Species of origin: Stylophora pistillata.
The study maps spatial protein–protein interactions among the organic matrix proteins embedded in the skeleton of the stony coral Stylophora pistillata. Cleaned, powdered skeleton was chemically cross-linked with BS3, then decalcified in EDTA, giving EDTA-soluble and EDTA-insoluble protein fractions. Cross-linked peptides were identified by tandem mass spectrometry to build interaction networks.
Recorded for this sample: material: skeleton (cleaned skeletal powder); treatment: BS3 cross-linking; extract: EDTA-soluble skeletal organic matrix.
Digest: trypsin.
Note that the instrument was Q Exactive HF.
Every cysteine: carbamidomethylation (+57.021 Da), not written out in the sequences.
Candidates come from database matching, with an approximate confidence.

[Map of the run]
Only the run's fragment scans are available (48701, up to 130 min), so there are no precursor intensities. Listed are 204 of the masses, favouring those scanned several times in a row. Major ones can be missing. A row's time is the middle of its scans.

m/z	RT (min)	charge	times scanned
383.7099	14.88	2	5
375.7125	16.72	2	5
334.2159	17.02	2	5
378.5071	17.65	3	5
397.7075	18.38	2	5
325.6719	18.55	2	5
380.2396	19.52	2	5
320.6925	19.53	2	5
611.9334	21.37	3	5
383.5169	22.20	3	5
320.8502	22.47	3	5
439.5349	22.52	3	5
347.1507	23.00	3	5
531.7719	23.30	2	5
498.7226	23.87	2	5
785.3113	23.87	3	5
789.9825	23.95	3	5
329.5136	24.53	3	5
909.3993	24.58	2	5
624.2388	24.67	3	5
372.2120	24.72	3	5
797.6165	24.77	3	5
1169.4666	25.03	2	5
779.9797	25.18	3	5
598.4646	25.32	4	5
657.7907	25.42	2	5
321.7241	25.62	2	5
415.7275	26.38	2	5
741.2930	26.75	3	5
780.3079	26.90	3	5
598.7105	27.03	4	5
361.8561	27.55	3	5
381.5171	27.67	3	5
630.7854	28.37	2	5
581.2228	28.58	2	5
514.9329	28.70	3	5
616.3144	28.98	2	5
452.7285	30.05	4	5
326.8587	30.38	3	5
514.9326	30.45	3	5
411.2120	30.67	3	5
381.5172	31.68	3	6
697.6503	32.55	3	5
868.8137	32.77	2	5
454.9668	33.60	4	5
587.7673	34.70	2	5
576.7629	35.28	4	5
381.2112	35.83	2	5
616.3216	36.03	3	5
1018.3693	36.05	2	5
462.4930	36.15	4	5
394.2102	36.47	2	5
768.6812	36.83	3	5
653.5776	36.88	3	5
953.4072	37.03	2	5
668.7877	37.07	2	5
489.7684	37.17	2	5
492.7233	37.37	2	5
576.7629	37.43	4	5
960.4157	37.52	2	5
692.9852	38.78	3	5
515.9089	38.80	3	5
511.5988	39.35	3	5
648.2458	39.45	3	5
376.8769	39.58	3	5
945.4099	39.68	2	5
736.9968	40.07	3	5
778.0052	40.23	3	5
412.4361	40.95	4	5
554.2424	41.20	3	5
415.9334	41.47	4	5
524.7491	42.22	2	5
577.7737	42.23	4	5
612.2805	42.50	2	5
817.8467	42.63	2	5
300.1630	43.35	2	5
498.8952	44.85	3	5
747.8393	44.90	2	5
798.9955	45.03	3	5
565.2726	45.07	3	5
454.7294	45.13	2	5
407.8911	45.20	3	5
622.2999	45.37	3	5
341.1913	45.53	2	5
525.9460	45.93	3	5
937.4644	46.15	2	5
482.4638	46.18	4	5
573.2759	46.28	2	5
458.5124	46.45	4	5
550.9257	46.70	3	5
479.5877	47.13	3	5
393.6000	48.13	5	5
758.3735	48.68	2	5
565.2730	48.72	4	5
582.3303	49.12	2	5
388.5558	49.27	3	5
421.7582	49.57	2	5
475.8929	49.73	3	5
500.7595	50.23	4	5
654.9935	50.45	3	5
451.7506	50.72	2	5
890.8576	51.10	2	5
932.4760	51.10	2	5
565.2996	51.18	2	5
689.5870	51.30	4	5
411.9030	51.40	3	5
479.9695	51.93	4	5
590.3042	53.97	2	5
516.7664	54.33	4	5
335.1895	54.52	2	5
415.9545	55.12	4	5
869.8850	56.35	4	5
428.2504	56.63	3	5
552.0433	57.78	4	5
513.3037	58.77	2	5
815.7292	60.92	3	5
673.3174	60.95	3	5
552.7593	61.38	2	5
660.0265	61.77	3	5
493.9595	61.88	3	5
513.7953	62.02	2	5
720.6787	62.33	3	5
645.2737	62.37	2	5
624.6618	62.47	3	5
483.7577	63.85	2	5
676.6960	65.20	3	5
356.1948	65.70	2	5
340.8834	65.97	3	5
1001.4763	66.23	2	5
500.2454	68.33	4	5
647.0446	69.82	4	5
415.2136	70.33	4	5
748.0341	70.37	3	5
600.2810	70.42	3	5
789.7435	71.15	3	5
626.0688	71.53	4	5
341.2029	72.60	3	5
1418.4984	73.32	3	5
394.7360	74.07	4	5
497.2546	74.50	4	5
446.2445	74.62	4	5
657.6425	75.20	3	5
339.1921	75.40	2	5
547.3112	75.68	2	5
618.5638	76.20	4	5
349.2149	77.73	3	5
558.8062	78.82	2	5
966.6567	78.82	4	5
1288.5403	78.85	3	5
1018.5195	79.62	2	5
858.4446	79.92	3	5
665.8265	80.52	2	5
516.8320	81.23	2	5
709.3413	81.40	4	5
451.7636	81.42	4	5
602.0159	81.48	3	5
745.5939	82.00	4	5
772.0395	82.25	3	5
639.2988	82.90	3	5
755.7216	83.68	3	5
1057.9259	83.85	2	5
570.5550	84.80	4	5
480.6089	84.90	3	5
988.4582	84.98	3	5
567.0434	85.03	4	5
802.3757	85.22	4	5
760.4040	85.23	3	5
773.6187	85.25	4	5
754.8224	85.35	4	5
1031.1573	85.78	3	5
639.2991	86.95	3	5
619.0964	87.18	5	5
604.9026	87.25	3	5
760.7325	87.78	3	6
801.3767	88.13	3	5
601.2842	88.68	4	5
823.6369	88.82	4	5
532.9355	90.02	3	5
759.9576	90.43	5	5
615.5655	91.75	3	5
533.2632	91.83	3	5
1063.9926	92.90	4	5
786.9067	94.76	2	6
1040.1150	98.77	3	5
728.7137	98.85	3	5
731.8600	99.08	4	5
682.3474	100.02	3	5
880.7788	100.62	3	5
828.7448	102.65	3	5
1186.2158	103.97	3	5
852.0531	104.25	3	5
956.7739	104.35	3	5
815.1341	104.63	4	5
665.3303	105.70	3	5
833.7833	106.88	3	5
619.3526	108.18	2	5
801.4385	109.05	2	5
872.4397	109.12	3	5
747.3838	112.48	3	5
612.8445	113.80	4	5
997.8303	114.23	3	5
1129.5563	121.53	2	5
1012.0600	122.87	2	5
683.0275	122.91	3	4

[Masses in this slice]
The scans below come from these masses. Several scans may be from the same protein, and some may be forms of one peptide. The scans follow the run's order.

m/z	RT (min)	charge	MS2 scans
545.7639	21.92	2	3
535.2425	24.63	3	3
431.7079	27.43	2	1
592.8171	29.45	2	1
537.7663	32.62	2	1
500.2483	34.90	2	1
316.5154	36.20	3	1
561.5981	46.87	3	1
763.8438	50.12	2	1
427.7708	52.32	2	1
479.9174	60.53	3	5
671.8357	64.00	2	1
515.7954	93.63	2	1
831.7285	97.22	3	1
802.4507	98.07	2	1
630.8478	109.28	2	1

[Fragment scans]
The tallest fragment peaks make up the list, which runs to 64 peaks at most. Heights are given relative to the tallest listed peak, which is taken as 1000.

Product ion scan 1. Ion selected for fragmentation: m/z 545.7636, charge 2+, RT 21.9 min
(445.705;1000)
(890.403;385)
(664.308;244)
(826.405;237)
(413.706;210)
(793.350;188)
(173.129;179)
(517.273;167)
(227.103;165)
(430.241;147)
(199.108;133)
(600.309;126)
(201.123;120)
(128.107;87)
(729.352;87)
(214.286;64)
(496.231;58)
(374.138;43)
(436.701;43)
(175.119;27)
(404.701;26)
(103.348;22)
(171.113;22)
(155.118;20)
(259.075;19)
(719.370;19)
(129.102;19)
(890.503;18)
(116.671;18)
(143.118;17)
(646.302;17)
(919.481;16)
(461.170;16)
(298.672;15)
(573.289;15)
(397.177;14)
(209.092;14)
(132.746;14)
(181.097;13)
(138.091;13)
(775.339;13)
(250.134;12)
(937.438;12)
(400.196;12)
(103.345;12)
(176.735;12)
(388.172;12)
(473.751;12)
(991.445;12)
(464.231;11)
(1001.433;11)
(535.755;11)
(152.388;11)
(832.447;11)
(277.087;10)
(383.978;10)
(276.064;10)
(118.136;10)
Explained peaks:
mz,ion
171.11,int. TP-CO
173.13,a2
175.12,y1
181.10,int. TP-H2O
199.11,int. TP
201.12,b2
209.09,int. PE-H2O
227.10,int. PE
250.13,y5-H2O(2+)
259.08,int. EM[Oxidation]-H2O
277.09,int. EM[Oxidation]
374.14,int. PEM[Oxidation]
388.17,y7-H2O(2+)
397.18,y7(2+)
413.71,y8-CH4SO(2+)
430.24,y4
436.70,y8-H2O(2+)
445.71,y8(2+)
461.17,int. PEM[Oxidation]S
464.23,y9-CH4SO(2+)
496.23,y9(2+)
517.27,y5
600.31,y6-CH4SO
646.30,y6-H2O
664.31,y6
729.35,y7-CH4SO
775.34,y7-H2O
793.35,y7
826.41,y8-CH4SO
890.40,y8
991.45,y9
Candidate: VTPEM[Oxidation]SPSAR (confidence 99%)
Source protein: C3/C5 convertase (C3, A0A2B4SDG2)

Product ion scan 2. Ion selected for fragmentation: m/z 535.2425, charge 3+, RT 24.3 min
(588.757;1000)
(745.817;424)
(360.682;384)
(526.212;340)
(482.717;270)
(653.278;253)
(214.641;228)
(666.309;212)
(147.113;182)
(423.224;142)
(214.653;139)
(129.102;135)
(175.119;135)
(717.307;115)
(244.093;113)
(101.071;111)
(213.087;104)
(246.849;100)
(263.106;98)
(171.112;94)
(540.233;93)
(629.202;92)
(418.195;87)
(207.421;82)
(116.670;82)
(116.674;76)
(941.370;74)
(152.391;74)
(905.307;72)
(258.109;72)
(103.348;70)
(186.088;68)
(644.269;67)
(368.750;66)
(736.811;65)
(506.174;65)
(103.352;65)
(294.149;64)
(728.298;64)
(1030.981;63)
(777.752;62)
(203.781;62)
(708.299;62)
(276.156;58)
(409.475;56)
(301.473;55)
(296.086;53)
Explained peaks:
mz,ion
101.07,immonium Q
171.11,b2
175.12,y1
186.09,int. GQ
213.09,int. PD
258.11,int. QE
360.68,y6(2+)
418.20,y7(2+)
482.72,y8(2+)
540.23,y9(2+)
588.76,y10(2+)
644.27,y11-H2O(2+)
653.28,y11(2+)
708.30,y12-H2O(2+)
717.31,y12(2+)
736.81,y13-H2O(2+)
745.82,y13(2+)
Candidate: LGQEPDEDGRTCAR (confidence 99%)
Source protein: C3/C5 convertase (C3, A0A2B4SDG2)

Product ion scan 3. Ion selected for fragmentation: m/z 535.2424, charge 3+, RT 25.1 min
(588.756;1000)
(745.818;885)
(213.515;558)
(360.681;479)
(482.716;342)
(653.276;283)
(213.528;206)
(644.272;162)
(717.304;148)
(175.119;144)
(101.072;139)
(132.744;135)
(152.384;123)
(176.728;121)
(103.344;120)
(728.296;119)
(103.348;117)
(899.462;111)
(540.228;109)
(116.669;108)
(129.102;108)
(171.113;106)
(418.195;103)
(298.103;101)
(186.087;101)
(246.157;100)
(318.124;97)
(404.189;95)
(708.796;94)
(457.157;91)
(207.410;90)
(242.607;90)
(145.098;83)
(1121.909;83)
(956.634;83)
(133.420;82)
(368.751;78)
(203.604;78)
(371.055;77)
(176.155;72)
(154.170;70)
The same precursor as scan 2. The peaks in common include that scan's y6(2+), y7(2+), y8(2+), y9(2+), y10(2+), y11(2+), y12(2+) and y13(2+).
Explained peaks:
mz,ion
101.07,immonium Q
171.11,b2
175.12,y1
186.09,int. GQ
246.16,y2
360.68,y6(2+)
418.20,y7(2+)
457.16,int. PDED
482.72,y8(2+)
540.23,y9(2+)
588.76,y10(2+)
644.27,y11-H2O(2+)
653.28,y11(2+)
708.80,y12-NH3(2+)
717.30,y12(2+)
745.82,y13(2+)
Candidate: LGQEPDEDGRTCAR (confidence 99%)
Source protein: C3/C5 convertase (C3, A0A2B4SDG2)

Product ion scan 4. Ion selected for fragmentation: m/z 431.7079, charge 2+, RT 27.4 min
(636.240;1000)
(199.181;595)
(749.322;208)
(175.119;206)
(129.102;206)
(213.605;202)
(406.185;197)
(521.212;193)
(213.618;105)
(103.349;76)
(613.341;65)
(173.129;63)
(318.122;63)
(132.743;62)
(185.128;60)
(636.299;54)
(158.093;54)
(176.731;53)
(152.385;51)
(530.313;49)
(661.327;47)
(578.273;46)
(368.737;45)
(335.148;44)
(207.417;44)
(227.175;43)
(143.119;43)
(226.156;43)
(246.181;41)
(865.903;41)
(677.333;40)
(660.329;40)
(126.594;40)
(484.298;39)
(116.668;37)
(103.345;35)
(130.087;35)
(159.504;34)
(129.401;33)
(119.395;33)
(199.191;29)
Explained peaks:
mz,ion
158.09,y1-NH3
175.12,y1
199.18,a2
227.18,b2
318.12,y2-NH3
335.15,y2
406.19,y3
521.21,y4
636.24,y5
749.32,y6
Candidate: LIDDACR (confidence 99%)
Source protein: C3/C5 convertase (C3, A0A2B4SDG2)

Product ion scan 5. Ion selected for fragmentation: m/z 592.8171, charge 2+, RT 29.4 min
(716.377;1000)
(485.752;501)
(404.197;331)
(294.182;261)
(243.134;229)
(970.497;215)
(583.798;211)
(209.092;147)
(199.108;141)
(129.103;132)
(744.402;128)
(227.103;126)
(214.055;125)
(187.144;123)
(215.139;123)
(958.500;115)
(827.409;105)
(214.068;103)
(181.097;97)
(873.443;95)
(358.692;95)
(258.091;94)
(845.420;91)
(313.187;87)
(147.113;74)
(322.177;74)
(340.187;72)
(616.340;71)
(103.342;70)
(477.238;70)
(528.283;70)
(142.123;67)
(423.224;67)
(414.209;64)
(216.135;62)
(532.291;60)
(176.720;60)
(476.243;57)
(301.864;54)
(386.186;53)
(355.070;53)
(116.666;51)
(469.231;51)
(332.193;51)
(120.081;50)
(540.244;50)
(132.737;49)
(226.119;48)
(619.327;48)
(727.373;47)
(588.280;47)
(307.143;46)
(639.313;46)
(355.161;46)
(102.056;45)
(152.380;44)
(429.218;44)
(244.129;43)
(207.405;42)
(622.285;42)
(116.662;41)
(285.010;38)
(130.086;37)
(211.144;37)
Explained peaks:
mz,ion
102.06,immonium E
129.10,y1-H2O
130.09,y1-NH3
147.11,y1
187.14,a2
215.14,b2
244.13,y2-NH3
294.18,b3-H2O
332.19,y3
355.16,int. PEQ
423.22,b4-H2O
477.24,y9-NH3(2+)
485.75,y9(2+)
540.24,int. PEQNA
616.34,y6
639.31,int. PEQNAV
727.37,y7-NH3
744.40,y7
873.44,y8
970.50,y9
Candidate: LTPEQNAVANK (confidence 95%)
Source protein: C3/C5 convertase (C3, A0A2B4SDG2)

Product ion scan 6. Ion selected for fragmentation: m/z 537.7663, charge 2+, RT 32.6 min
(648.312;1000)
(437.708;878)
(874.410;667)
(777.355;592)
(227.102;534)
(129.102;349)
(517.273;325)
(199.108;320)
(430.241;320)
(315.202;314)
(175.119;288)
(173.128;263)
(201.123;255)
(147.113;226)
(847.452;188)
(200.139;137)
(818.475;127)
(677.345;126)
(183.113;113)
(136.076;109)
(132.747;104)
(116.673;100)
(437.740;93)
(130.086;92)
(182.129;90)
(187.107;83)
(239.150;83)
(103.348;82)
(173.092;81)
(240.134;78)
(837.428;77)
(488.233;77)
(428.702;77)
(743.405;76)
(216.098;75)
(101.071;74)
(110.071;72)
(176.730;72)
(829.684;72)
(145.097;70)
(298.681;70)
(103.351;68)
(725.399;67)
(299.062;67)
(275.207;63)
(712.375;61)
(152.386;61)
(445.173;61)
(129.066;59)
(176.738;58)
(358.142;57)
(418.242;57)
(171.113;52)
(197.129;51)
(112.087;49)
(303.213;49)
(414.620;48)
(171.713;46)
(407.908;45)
Relative to scan 1, the neutral mass is about 15.99 Da lighter. The peaks in common include scan 1's b2, y1, y4 and y5. Moved by the same mass, divided by the ion's charge: that scan's y6 to 648.31, y7 to 777.36, y8 to 874.41, y8(2+) to 437.71, y9(2+) to 488.23.
Explained peaks:
mz,ion
112.09,immonium R-NH3
171.11,int. TP-CO
173.13,a2
175.12,y1
183.11,b2-H2O
199.11,int. TP
201.12,b2
227.10,int. PE
358.14,int. PEM
428.70,y8-H2O(2+)
430.24,y4
437.71,y8(2+)
445.17,int. PEMS
488.23,y9(2+)
517.27,y5
648.31,y6
777.36,y7
874.41,y8
Candidate: VTPEMSPSAR (confidence 99%)
Source protein: C3/C5 convertase (C3, A0A2B4SDG2)

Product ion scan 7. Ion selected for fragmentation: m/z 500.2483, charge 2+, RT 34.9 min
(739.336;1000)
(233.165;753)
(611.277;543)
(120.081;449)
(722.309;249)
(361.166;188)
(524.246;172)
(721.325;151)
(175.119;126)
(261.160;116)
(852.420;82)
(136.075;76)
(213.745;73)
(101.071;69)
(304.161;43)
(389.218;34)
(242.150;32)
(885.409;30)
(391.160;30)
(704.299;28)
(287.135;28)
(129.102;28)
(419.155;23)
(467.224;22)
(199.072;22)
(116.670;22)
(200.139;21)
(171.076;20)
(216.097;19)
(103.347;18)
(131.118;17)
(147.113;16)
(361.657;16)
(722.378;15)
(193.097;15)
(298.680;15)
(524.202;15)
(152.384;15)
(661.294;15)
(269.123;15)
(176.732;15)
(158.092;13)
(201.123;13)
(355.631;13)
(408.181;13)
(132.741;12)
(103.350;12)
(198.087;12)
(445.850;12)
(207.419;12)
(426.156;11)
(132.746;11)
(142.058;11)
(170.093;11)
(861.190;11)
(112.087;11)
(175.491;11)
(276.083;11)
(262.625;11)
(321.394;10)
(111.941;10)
Explained peaks:
mz,ion
101.07,immonium Q
112.09,immonium R-NH3
120.08,immonium F
136.08,immonium Y
158.09,y1-NH3
175.12,y1
198.09,int. QS-H2O
216.10,int. QS
233.17,a2
242.15,int. IQ
261.16,b2
262.63,y4(2+)
287.14,y2-NH3
304.16,y2
361.17,y6-H2O(2+)
361.66,y6-NH3(2+)
389.22,b3
467.22,y3
524.25,y4
611.28,y5
721.33,y6-H2O
722.31,y6-NH3
739.34,y6
852.42,y7
Candidate: FIQSGYER (confidence 98%)
Source protein: C3/C5 convertase (C3, A0A2B4SDG2)

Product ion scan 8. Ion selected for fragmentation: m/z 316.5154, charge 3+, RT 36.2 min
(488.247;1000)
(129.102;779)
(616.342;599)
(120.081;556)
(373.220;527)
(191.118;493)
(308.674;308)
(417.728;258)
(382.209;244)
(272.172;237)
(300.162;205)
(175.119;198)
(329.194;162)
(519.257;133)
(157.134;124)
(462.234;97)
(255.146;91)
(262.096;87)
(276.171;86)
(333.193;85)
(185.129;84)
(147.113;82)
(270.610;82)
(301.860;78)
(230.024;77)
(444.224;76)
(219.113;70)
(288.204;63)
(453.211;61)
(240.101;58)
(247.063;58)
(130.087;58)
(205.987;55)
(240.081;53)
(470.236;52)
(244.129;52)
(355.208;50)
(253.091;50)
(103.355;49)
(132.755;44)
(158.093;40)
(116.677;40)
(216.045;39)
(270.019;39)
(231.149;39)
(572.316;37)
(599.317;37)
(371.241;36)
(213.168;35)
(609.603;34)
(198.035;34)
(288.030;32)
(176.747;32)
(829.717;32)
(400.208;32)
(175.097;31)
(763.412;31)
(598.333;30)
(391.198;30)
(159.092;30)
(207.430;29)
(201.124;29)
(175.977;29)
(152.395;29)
Explained peaks:
mz,ion
120.08,immonium F
157.13,a2
158.09,y1-NH3
175.12,y1
185.13,b2
191.12,int. AF-CO
219.11,int. AF
244.13,int. KN[Deamidated]
255.15,y2-NH3
272.17,y2
276.17,int. FK
300.16,y5-NH3(2+)
308.67,y5(2+)
355.21,y3-H2O
373.22,y3
382.21,y6(2+)
391.20,int. FKN[Deamidated]
417.73,y7(2+)
462.23,int. AFKN[Deamidated]
470.24,y4-H2O
488.25,y4
598.33,y5-H2O
599.32,y5-NH3
616.34,y5
763.41,y6
Candidate: IAFKN[Deamidated]TPR (confidence 99%)
Source protein: C3/C5 convertase (C3, A0A2B4SDG2)

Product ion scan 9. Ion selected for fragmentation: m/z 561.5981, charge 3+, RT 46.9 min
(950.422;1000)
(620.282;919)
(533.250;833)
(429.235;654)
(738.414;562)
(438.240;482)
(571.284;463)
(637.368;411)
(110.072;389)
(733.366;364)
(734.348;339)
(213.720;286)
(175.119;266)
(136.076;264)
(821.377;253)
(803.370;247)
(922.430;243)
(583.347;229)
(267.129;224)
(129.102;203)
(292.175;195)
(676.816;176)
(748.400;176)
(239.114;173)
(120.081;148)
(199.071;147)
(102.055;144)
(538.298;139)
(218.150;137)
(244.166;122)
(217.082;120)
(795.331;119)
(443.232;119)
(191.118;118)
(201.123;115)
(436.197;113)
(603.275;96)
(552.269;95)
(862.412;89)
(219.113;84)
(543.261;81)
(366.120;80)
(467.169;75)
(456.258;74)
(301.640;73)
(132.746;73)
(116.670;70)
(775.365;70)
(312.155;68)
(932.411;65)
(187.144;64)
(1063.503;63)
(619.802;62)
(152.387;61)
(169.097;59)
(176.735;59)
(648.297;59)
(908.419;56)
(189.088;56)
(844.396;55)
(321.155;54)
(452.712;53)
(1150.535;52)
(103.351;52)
Explained peaks:
mz,ion
102.06,immonium E
136.08,immonium Y
175.12,y1
189.09,int. SE-CO
199.07,int. SE-H2O
201.12,int. LS
217.08,int. SE
267.13,y4(2+)
301.64,y5-H2O(2+)
436.20,y3
456.26,b4
533.25,y4
571.28,b5
620.28,y5
733.37,y6
734.35,b6
803.37,b7-H2O
821.38,b7
844.40,y7-H2O
862.41,y7
922.43,a8
932.41,b8-H2O
950.42,b8
1063.50,b9
1150.54,b10
Candidate: RAVEDYSELSPTCR (confidence 99%)
Source protein: C3/C5 convertase (C3, A0A2B4SDG2)

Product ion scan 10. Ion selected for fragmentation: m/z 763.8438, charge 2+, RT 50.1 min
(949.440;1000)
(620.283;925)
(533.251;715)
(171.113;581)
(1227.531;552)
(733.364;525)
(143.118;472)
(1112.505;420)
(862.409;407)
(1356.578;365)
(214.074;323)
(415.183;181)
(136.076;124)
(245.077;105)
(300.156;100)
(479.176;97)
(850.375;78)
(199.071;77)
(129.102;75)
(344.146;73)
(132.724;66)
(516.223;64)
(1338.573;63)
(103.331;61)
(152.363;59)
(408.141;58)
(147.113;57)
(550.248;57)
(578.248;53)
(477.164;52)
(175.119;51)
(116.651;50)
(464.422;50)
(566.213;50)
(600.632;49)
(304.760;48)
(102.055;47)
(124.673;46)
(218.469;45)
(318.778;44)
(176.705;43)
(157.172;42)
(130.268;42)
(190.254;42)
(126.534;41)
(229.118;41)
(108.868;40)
Against scan 9, this peptide measures about 156.10 Da lighter. Shared peaks include that scan's y1, y4, y5, y6 and y7. Shifted by that mass: scan 9's b4 to 300.16 (b3 here), b5 to 415.18 (b4 here), b6 to 578.25 (b5 here).
Explained peaks:
mz,ion
102.06,immonium E
136.08,immonium Y
143.12,a2
171.11,b2
175.12,y1
229.12,int. VE
245.08,int. ED
300.16,b3
344.15,int. VED
408.14,int. EDY
415.18,b4
516.22,y4-NH3
533.25,y4
550.25,a5
578.25,b5
620.28,y5
733.36,y6
862.41,y7
949.44,y8
1112.51,y9
1227.53,y10
1338.57,y11-H2O
1356.58,y11
Candidate: AVEDYSELSPTCR (confidence 99%)
Source protein: C3/C5 convertase (C3, A0A2B4SDG2)

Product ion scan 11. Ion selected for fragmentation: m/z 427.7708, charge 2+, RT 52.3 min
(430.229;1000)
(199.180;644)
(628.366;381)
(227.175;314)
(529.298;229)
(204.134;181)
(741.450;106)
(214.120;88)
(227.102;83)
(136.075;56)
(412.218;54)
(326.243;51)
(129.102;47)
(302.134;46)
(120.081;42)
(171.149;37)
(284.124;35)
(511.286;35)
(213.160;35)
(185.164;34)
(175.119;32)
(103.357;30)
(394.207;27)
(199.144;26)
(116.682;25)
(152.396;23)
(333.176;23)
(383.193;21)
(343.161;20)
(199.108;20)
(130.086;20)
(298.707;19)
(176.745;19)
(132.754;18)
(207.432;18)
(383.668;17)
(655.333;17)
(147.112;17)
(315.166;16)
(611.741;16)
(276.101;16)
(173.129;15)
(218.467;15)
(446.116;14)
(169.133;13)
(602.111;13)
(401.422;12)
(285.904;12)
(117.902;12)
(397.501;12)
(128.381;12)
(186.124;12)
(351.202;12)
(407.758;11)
Explained peaks:
mz,ion
129.10,y1-H2O
130.09,y1-NH3
147.11,y1
171.15,int. VV-CO
185.16,int. LV-CO
186.12,y2-H2O
199.11,int. PE-CO
199.14,int. VV
199.18,a2
204.13,y2
213.16,int. LV
227.10,int. PE
227.18,b2
284.12,int. PEG
315.17,y3-H2O
326.24,b3
333.18,y3
383.19,int. VPEG
412.22,y4-H2O
430.23,y4
511.29,y5-H2O
529.30,y5
628.37,y6
741.45,y7
Candidate: LLVVPEGK (confidence 99%)
Source protein: C3/C5 convertase (C3, A0A2B4SDG2)

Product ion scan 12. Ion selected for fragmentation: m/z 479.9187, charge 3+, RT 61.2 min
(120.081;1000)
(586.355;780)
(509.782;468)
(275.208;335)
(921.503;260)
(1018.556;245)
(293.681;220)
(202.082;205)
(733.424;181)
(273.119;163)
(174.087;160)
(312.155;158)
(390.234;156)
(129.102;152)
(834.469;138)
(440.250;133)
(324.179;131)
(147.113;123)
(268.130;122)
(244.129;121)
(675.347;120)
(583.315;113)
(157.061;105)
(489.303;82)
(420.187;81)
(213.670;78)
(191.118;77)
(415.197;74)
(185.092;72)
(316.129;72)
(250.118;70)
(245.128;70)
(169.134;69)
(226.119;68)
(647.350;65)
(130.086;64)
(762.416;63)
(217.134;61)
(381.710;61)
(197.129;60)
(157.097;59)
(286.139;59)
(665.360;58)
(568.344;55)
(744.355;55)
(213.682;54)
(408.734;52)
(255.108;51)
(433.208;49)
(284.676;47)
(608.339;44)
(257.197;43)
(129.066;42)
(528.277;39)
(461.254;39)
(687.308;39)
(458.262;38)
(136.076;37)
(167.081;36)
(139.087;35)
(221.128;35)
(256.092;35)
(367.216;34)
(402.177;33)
Explained peaks: none made
Candidate: unassigned

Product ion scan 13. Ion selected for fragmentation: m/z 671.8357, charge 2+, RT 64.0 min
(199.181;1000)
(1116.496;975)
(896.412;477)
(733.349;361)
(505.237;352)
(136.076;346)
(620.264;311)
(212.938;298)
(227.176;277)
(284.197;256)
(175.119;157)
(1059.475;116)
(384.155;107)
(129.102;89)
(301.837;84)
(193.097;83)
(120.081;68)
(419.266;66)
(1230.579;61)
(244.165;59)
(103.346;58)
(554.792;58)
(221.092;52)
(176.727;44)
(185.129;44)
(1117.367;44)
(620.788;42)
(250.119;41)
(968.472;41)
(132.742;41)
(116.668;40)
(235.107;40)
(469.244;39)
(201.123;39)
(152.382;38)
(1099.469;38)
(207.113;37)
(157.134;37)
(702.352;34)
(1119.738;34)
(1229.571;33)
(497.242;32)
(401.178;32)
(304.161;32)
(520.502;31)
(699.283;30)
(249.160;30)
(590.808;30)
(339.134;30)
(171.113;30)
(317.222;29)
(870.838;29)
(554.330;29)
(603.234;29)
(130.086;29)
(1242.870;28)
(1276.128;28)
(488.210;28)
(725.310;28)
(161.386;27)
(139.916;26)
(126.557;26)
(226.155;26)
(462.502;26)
Explained peaks:
mz,ion
136.08,immonium Y
171.11,int. IG
175.12,y1
193.10,int. GY-CO
199.18,a2
221.09,int. GY
227.18,b2
284.20,b3
304.16,y2
384.16,int. GYY
401.18,y3-NH3
488.21,y4-NH3
497.24,int. IGYY
505.24,y4
603.23,y5-NH3
620.26,y5
733.35,y6
896.41,y7
1059.48,y8
1099.47,y9-NH3
1116.50,y9
1229.57,y10
Candidate: LIGYYIDSNER (confidence 99%)
Source protein: C3/C5 convertase (C3, A0A2B4SDG2)

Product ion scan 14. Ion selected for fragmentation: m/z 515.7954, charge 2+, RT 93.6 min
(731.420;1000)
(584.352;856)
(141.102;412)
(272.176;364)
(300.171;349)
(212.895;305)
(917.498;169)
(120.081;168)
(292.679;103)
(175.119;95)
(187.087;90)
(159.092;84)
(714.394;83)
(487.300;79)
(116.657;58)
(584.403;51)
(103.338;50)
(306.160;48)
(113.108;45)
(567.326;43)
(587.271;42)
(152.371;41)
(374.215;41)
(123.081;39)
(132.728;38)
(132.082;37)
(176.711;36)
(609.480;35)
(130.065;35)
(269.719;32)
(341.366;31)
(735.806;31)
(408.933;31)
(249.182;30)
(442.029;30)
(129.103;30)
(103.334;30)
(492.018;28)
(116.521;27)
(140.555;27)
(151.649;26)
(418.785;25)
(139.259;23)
Explained peaks:
mz,ion
120.08,immonium F
159.09,immonium W
175.12,y1
272.18,a2
292.68,y5(2+)
300.17,b2
374.22,y3
487.30,y4
567.33,y5-NH3
584.35,y5
714.39,y6-NH3
731.42,y6
917.50,y7
Candidate: IWFPLQAR (confidence 99%)
Source protein: C3/C5 convertase (C3, A0A2B4SDG2)

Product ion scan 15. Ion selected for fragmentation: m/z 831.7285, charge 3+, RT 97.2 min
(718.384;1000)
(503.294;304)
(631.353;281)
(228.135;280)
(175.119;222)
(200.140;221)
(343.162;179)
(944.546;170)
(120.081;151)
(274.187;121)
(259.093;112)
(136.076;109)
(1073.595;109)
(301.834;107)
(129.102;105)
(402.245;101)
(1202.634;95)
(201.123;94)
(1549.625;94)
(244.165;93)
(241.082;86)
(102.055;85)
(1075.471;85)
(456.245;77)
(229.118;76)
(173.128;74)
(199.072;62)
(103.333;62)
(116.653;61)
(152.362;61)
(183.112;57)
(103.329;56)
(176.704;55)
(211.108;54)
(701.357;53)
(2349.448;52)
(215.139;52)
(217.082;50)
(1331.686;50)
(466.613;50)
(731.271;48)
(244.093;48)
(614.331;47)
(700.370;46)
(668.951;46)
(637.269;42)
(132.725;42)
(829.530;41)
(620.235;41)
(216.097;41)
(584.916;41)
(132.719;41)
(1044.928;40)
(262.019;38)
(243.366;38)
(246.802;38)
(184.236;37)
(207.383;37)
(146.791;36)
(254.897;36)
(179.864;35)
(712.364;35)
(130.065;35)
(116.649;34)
Explained peaks:
mz,ion
102.06,immonium E
120.08,immonium F
173.13,int. LS-CO
175.12,y1
183.11,int. LS-H2O
199.07,int. SE-H2O
200.14,a2
201.12,int. LS
211.11,b2-NH3
216.10,int. QS
217.08,int. SE
228.14,b2
229.12,int. LD
241.08,int. EE-H2O
244.09,int. DQ
259.09,int. EE
274.19,y2
343.16,b3
402.25,y3
456.25,b4
503.29,y4
614.33,y5-NH3
631.35,y5
700.37,y6-H2O
701.36,y6-NH3
718.38,y6
944.55,y8
1073.60,y9
1075.47,b10
1202.63,y10
1331.69,y11
1549.63,b14
Candidate: NLDLGDGFDQSEEEILSQTQVR (confidence 99%)
Source protein: C3/C5 convertase (C3, A0A2B4SDG2)

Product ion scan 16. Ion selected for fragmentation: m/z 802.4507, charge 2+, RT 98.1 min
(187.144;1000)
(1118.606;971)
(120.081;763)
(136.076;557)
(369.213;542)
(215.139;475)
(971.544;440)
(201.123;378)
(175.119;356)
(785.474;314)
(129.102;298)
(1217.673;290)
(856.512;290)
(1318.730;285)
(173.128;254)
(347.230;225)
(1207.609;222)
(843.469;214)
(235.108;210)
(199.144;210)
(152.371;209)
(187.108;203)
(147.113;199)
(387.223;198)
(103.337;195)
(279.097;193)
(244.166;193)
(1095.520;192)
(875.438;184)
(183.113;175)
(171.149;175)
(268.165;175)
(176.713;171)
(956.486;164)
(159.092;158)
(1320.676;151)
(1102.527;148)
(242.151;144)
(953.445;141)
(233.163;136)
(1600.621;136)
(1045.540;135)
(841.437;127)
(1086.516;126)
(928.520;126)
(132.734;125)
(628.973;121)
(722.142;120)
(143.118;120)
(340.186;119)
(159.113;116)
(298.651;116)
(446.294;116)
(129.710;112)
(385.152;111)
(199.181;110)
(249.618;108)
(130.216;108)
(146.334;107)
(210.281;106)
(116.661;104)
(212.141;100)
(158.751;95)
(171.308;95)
Explained peaks:
mz,ion
120.08,immonium F
129.10,y1-H2O
147.11,y1
159.11,a2
187.11,b2
268.17,b3-H2O
340.19,int. PQ[Deamidated]L
347.23,y3
369.21,b4-H2O
387.22,b4
446.29,y4
785.47,y7
856.51,y8
971.54,y9
1118.61,y10
1217.67,y11
1318.73,y12
Candidate: VSVTVFDAPQ[Deamidated]LVTVK (confidence 95%)
Source protein: C3/C5 convertase (C3, A0A2B4SDG2)

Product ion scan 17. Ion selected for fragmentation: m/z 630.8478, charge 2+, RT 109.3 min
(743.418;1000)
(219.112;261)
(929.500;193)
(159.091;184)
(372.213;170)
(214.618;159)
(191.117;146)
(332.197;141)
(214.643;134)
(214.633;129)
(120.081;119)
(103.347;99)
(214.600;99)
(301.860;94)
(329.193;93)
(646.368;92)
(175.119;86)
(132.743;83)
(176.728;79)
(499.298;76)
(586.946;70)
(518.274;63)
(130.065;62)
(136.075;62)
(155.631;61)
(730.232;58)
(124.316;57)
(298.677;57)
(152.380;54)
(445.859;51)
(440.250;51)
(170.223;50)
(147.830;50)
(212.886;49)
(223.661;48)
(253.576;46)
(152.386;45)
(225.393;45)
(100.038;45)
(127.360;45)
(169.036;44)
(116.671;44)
Explained peaks:
mz,ion
120.08,immonium F
159.09,immonium W
175.12,y1
191.12,a2
219.11,b2
329.19,y3
332.20,b3
372.21,y7(2+)
499.30,y5
518.27,b4
646.37,y6
743.42,y7
929.50,y8
Candidate: AFIWPFGLPGR (confidence 99%)
Source protein: glutamate carboxypeptidase II (Folh1, A0A2B4SPP3)

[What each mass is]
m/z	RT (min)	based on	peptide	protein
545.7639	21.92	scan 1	VTPEM[Oxidation]SPSAR	C3/C5 convertase (A0A2B4SDG2)
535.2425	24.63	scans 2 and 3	LGQEPDEDGRTCAR	C3/C5 convertase (A0A2B4SDG2)
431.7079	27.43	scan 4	LIDDACR	C3/C5 convertase (A0A2B4SDG2)
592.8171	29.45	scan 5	LTPEQNAVANK	C3/C5 convertase (A0A2B4SDG2)
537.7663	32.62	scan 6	VTPEMSPSAR	C3/C5 convertase (A0A2B4SDG2)
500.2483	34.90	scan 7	FIQSGYER	C3/C5 convertase (A0A2B4SDG2)
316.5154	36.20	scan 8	IAFKN[Deamidated]TPR	C3/C5 convertase (A0A2B4SDG2)
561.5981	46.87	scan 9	RAVEDYSELSPTCR	C3/C5 convertase (A0A2B4SDG2)
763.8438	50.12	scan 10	AVEDYSELSPTCR	C3/C5 convertase (A0A2B4SDG2)
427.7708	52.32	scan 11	LLVVPEGK	C3/C5 convertase (A0A2B4SDG2)
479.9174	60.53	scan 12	no label	-
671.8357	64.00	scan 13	LIGYYIDSNER	C3/C5 convertase (A0A2B4SDG2)
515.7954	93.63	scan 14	IWFPLQAR	C3/C5 convertase (A0A2B4SDG2)
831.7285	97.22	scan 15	NLDLGDGFDQSEEEILSQTQVR	C3/C5 convertase (A0A2B4SDG2)
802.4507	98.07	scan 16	VSVTVFDAPQ[Deamidated]LVTVK	C3/C5 convertase (A0A2B4SDG2)
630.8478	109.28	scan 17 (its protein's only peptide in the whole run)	AFIWPFGLPGR	Folh1 (rests on one peptide)

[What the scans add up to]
- Scans 1, 2, 3, 4, 5, 6, 7, 8, 9, 10, 11, 13, 14, 15 and 16: 13 peptides of C3/C5 convertase (C3, A0A2B4SDG2). These scans cover residues 913-927, 1178-1185, 1217-1224, 1309-1319, 1368-1388, 1511-1538, 1560-1581, 1748-1755, 1886-1893 and 2437-2443 of its 2548 residues.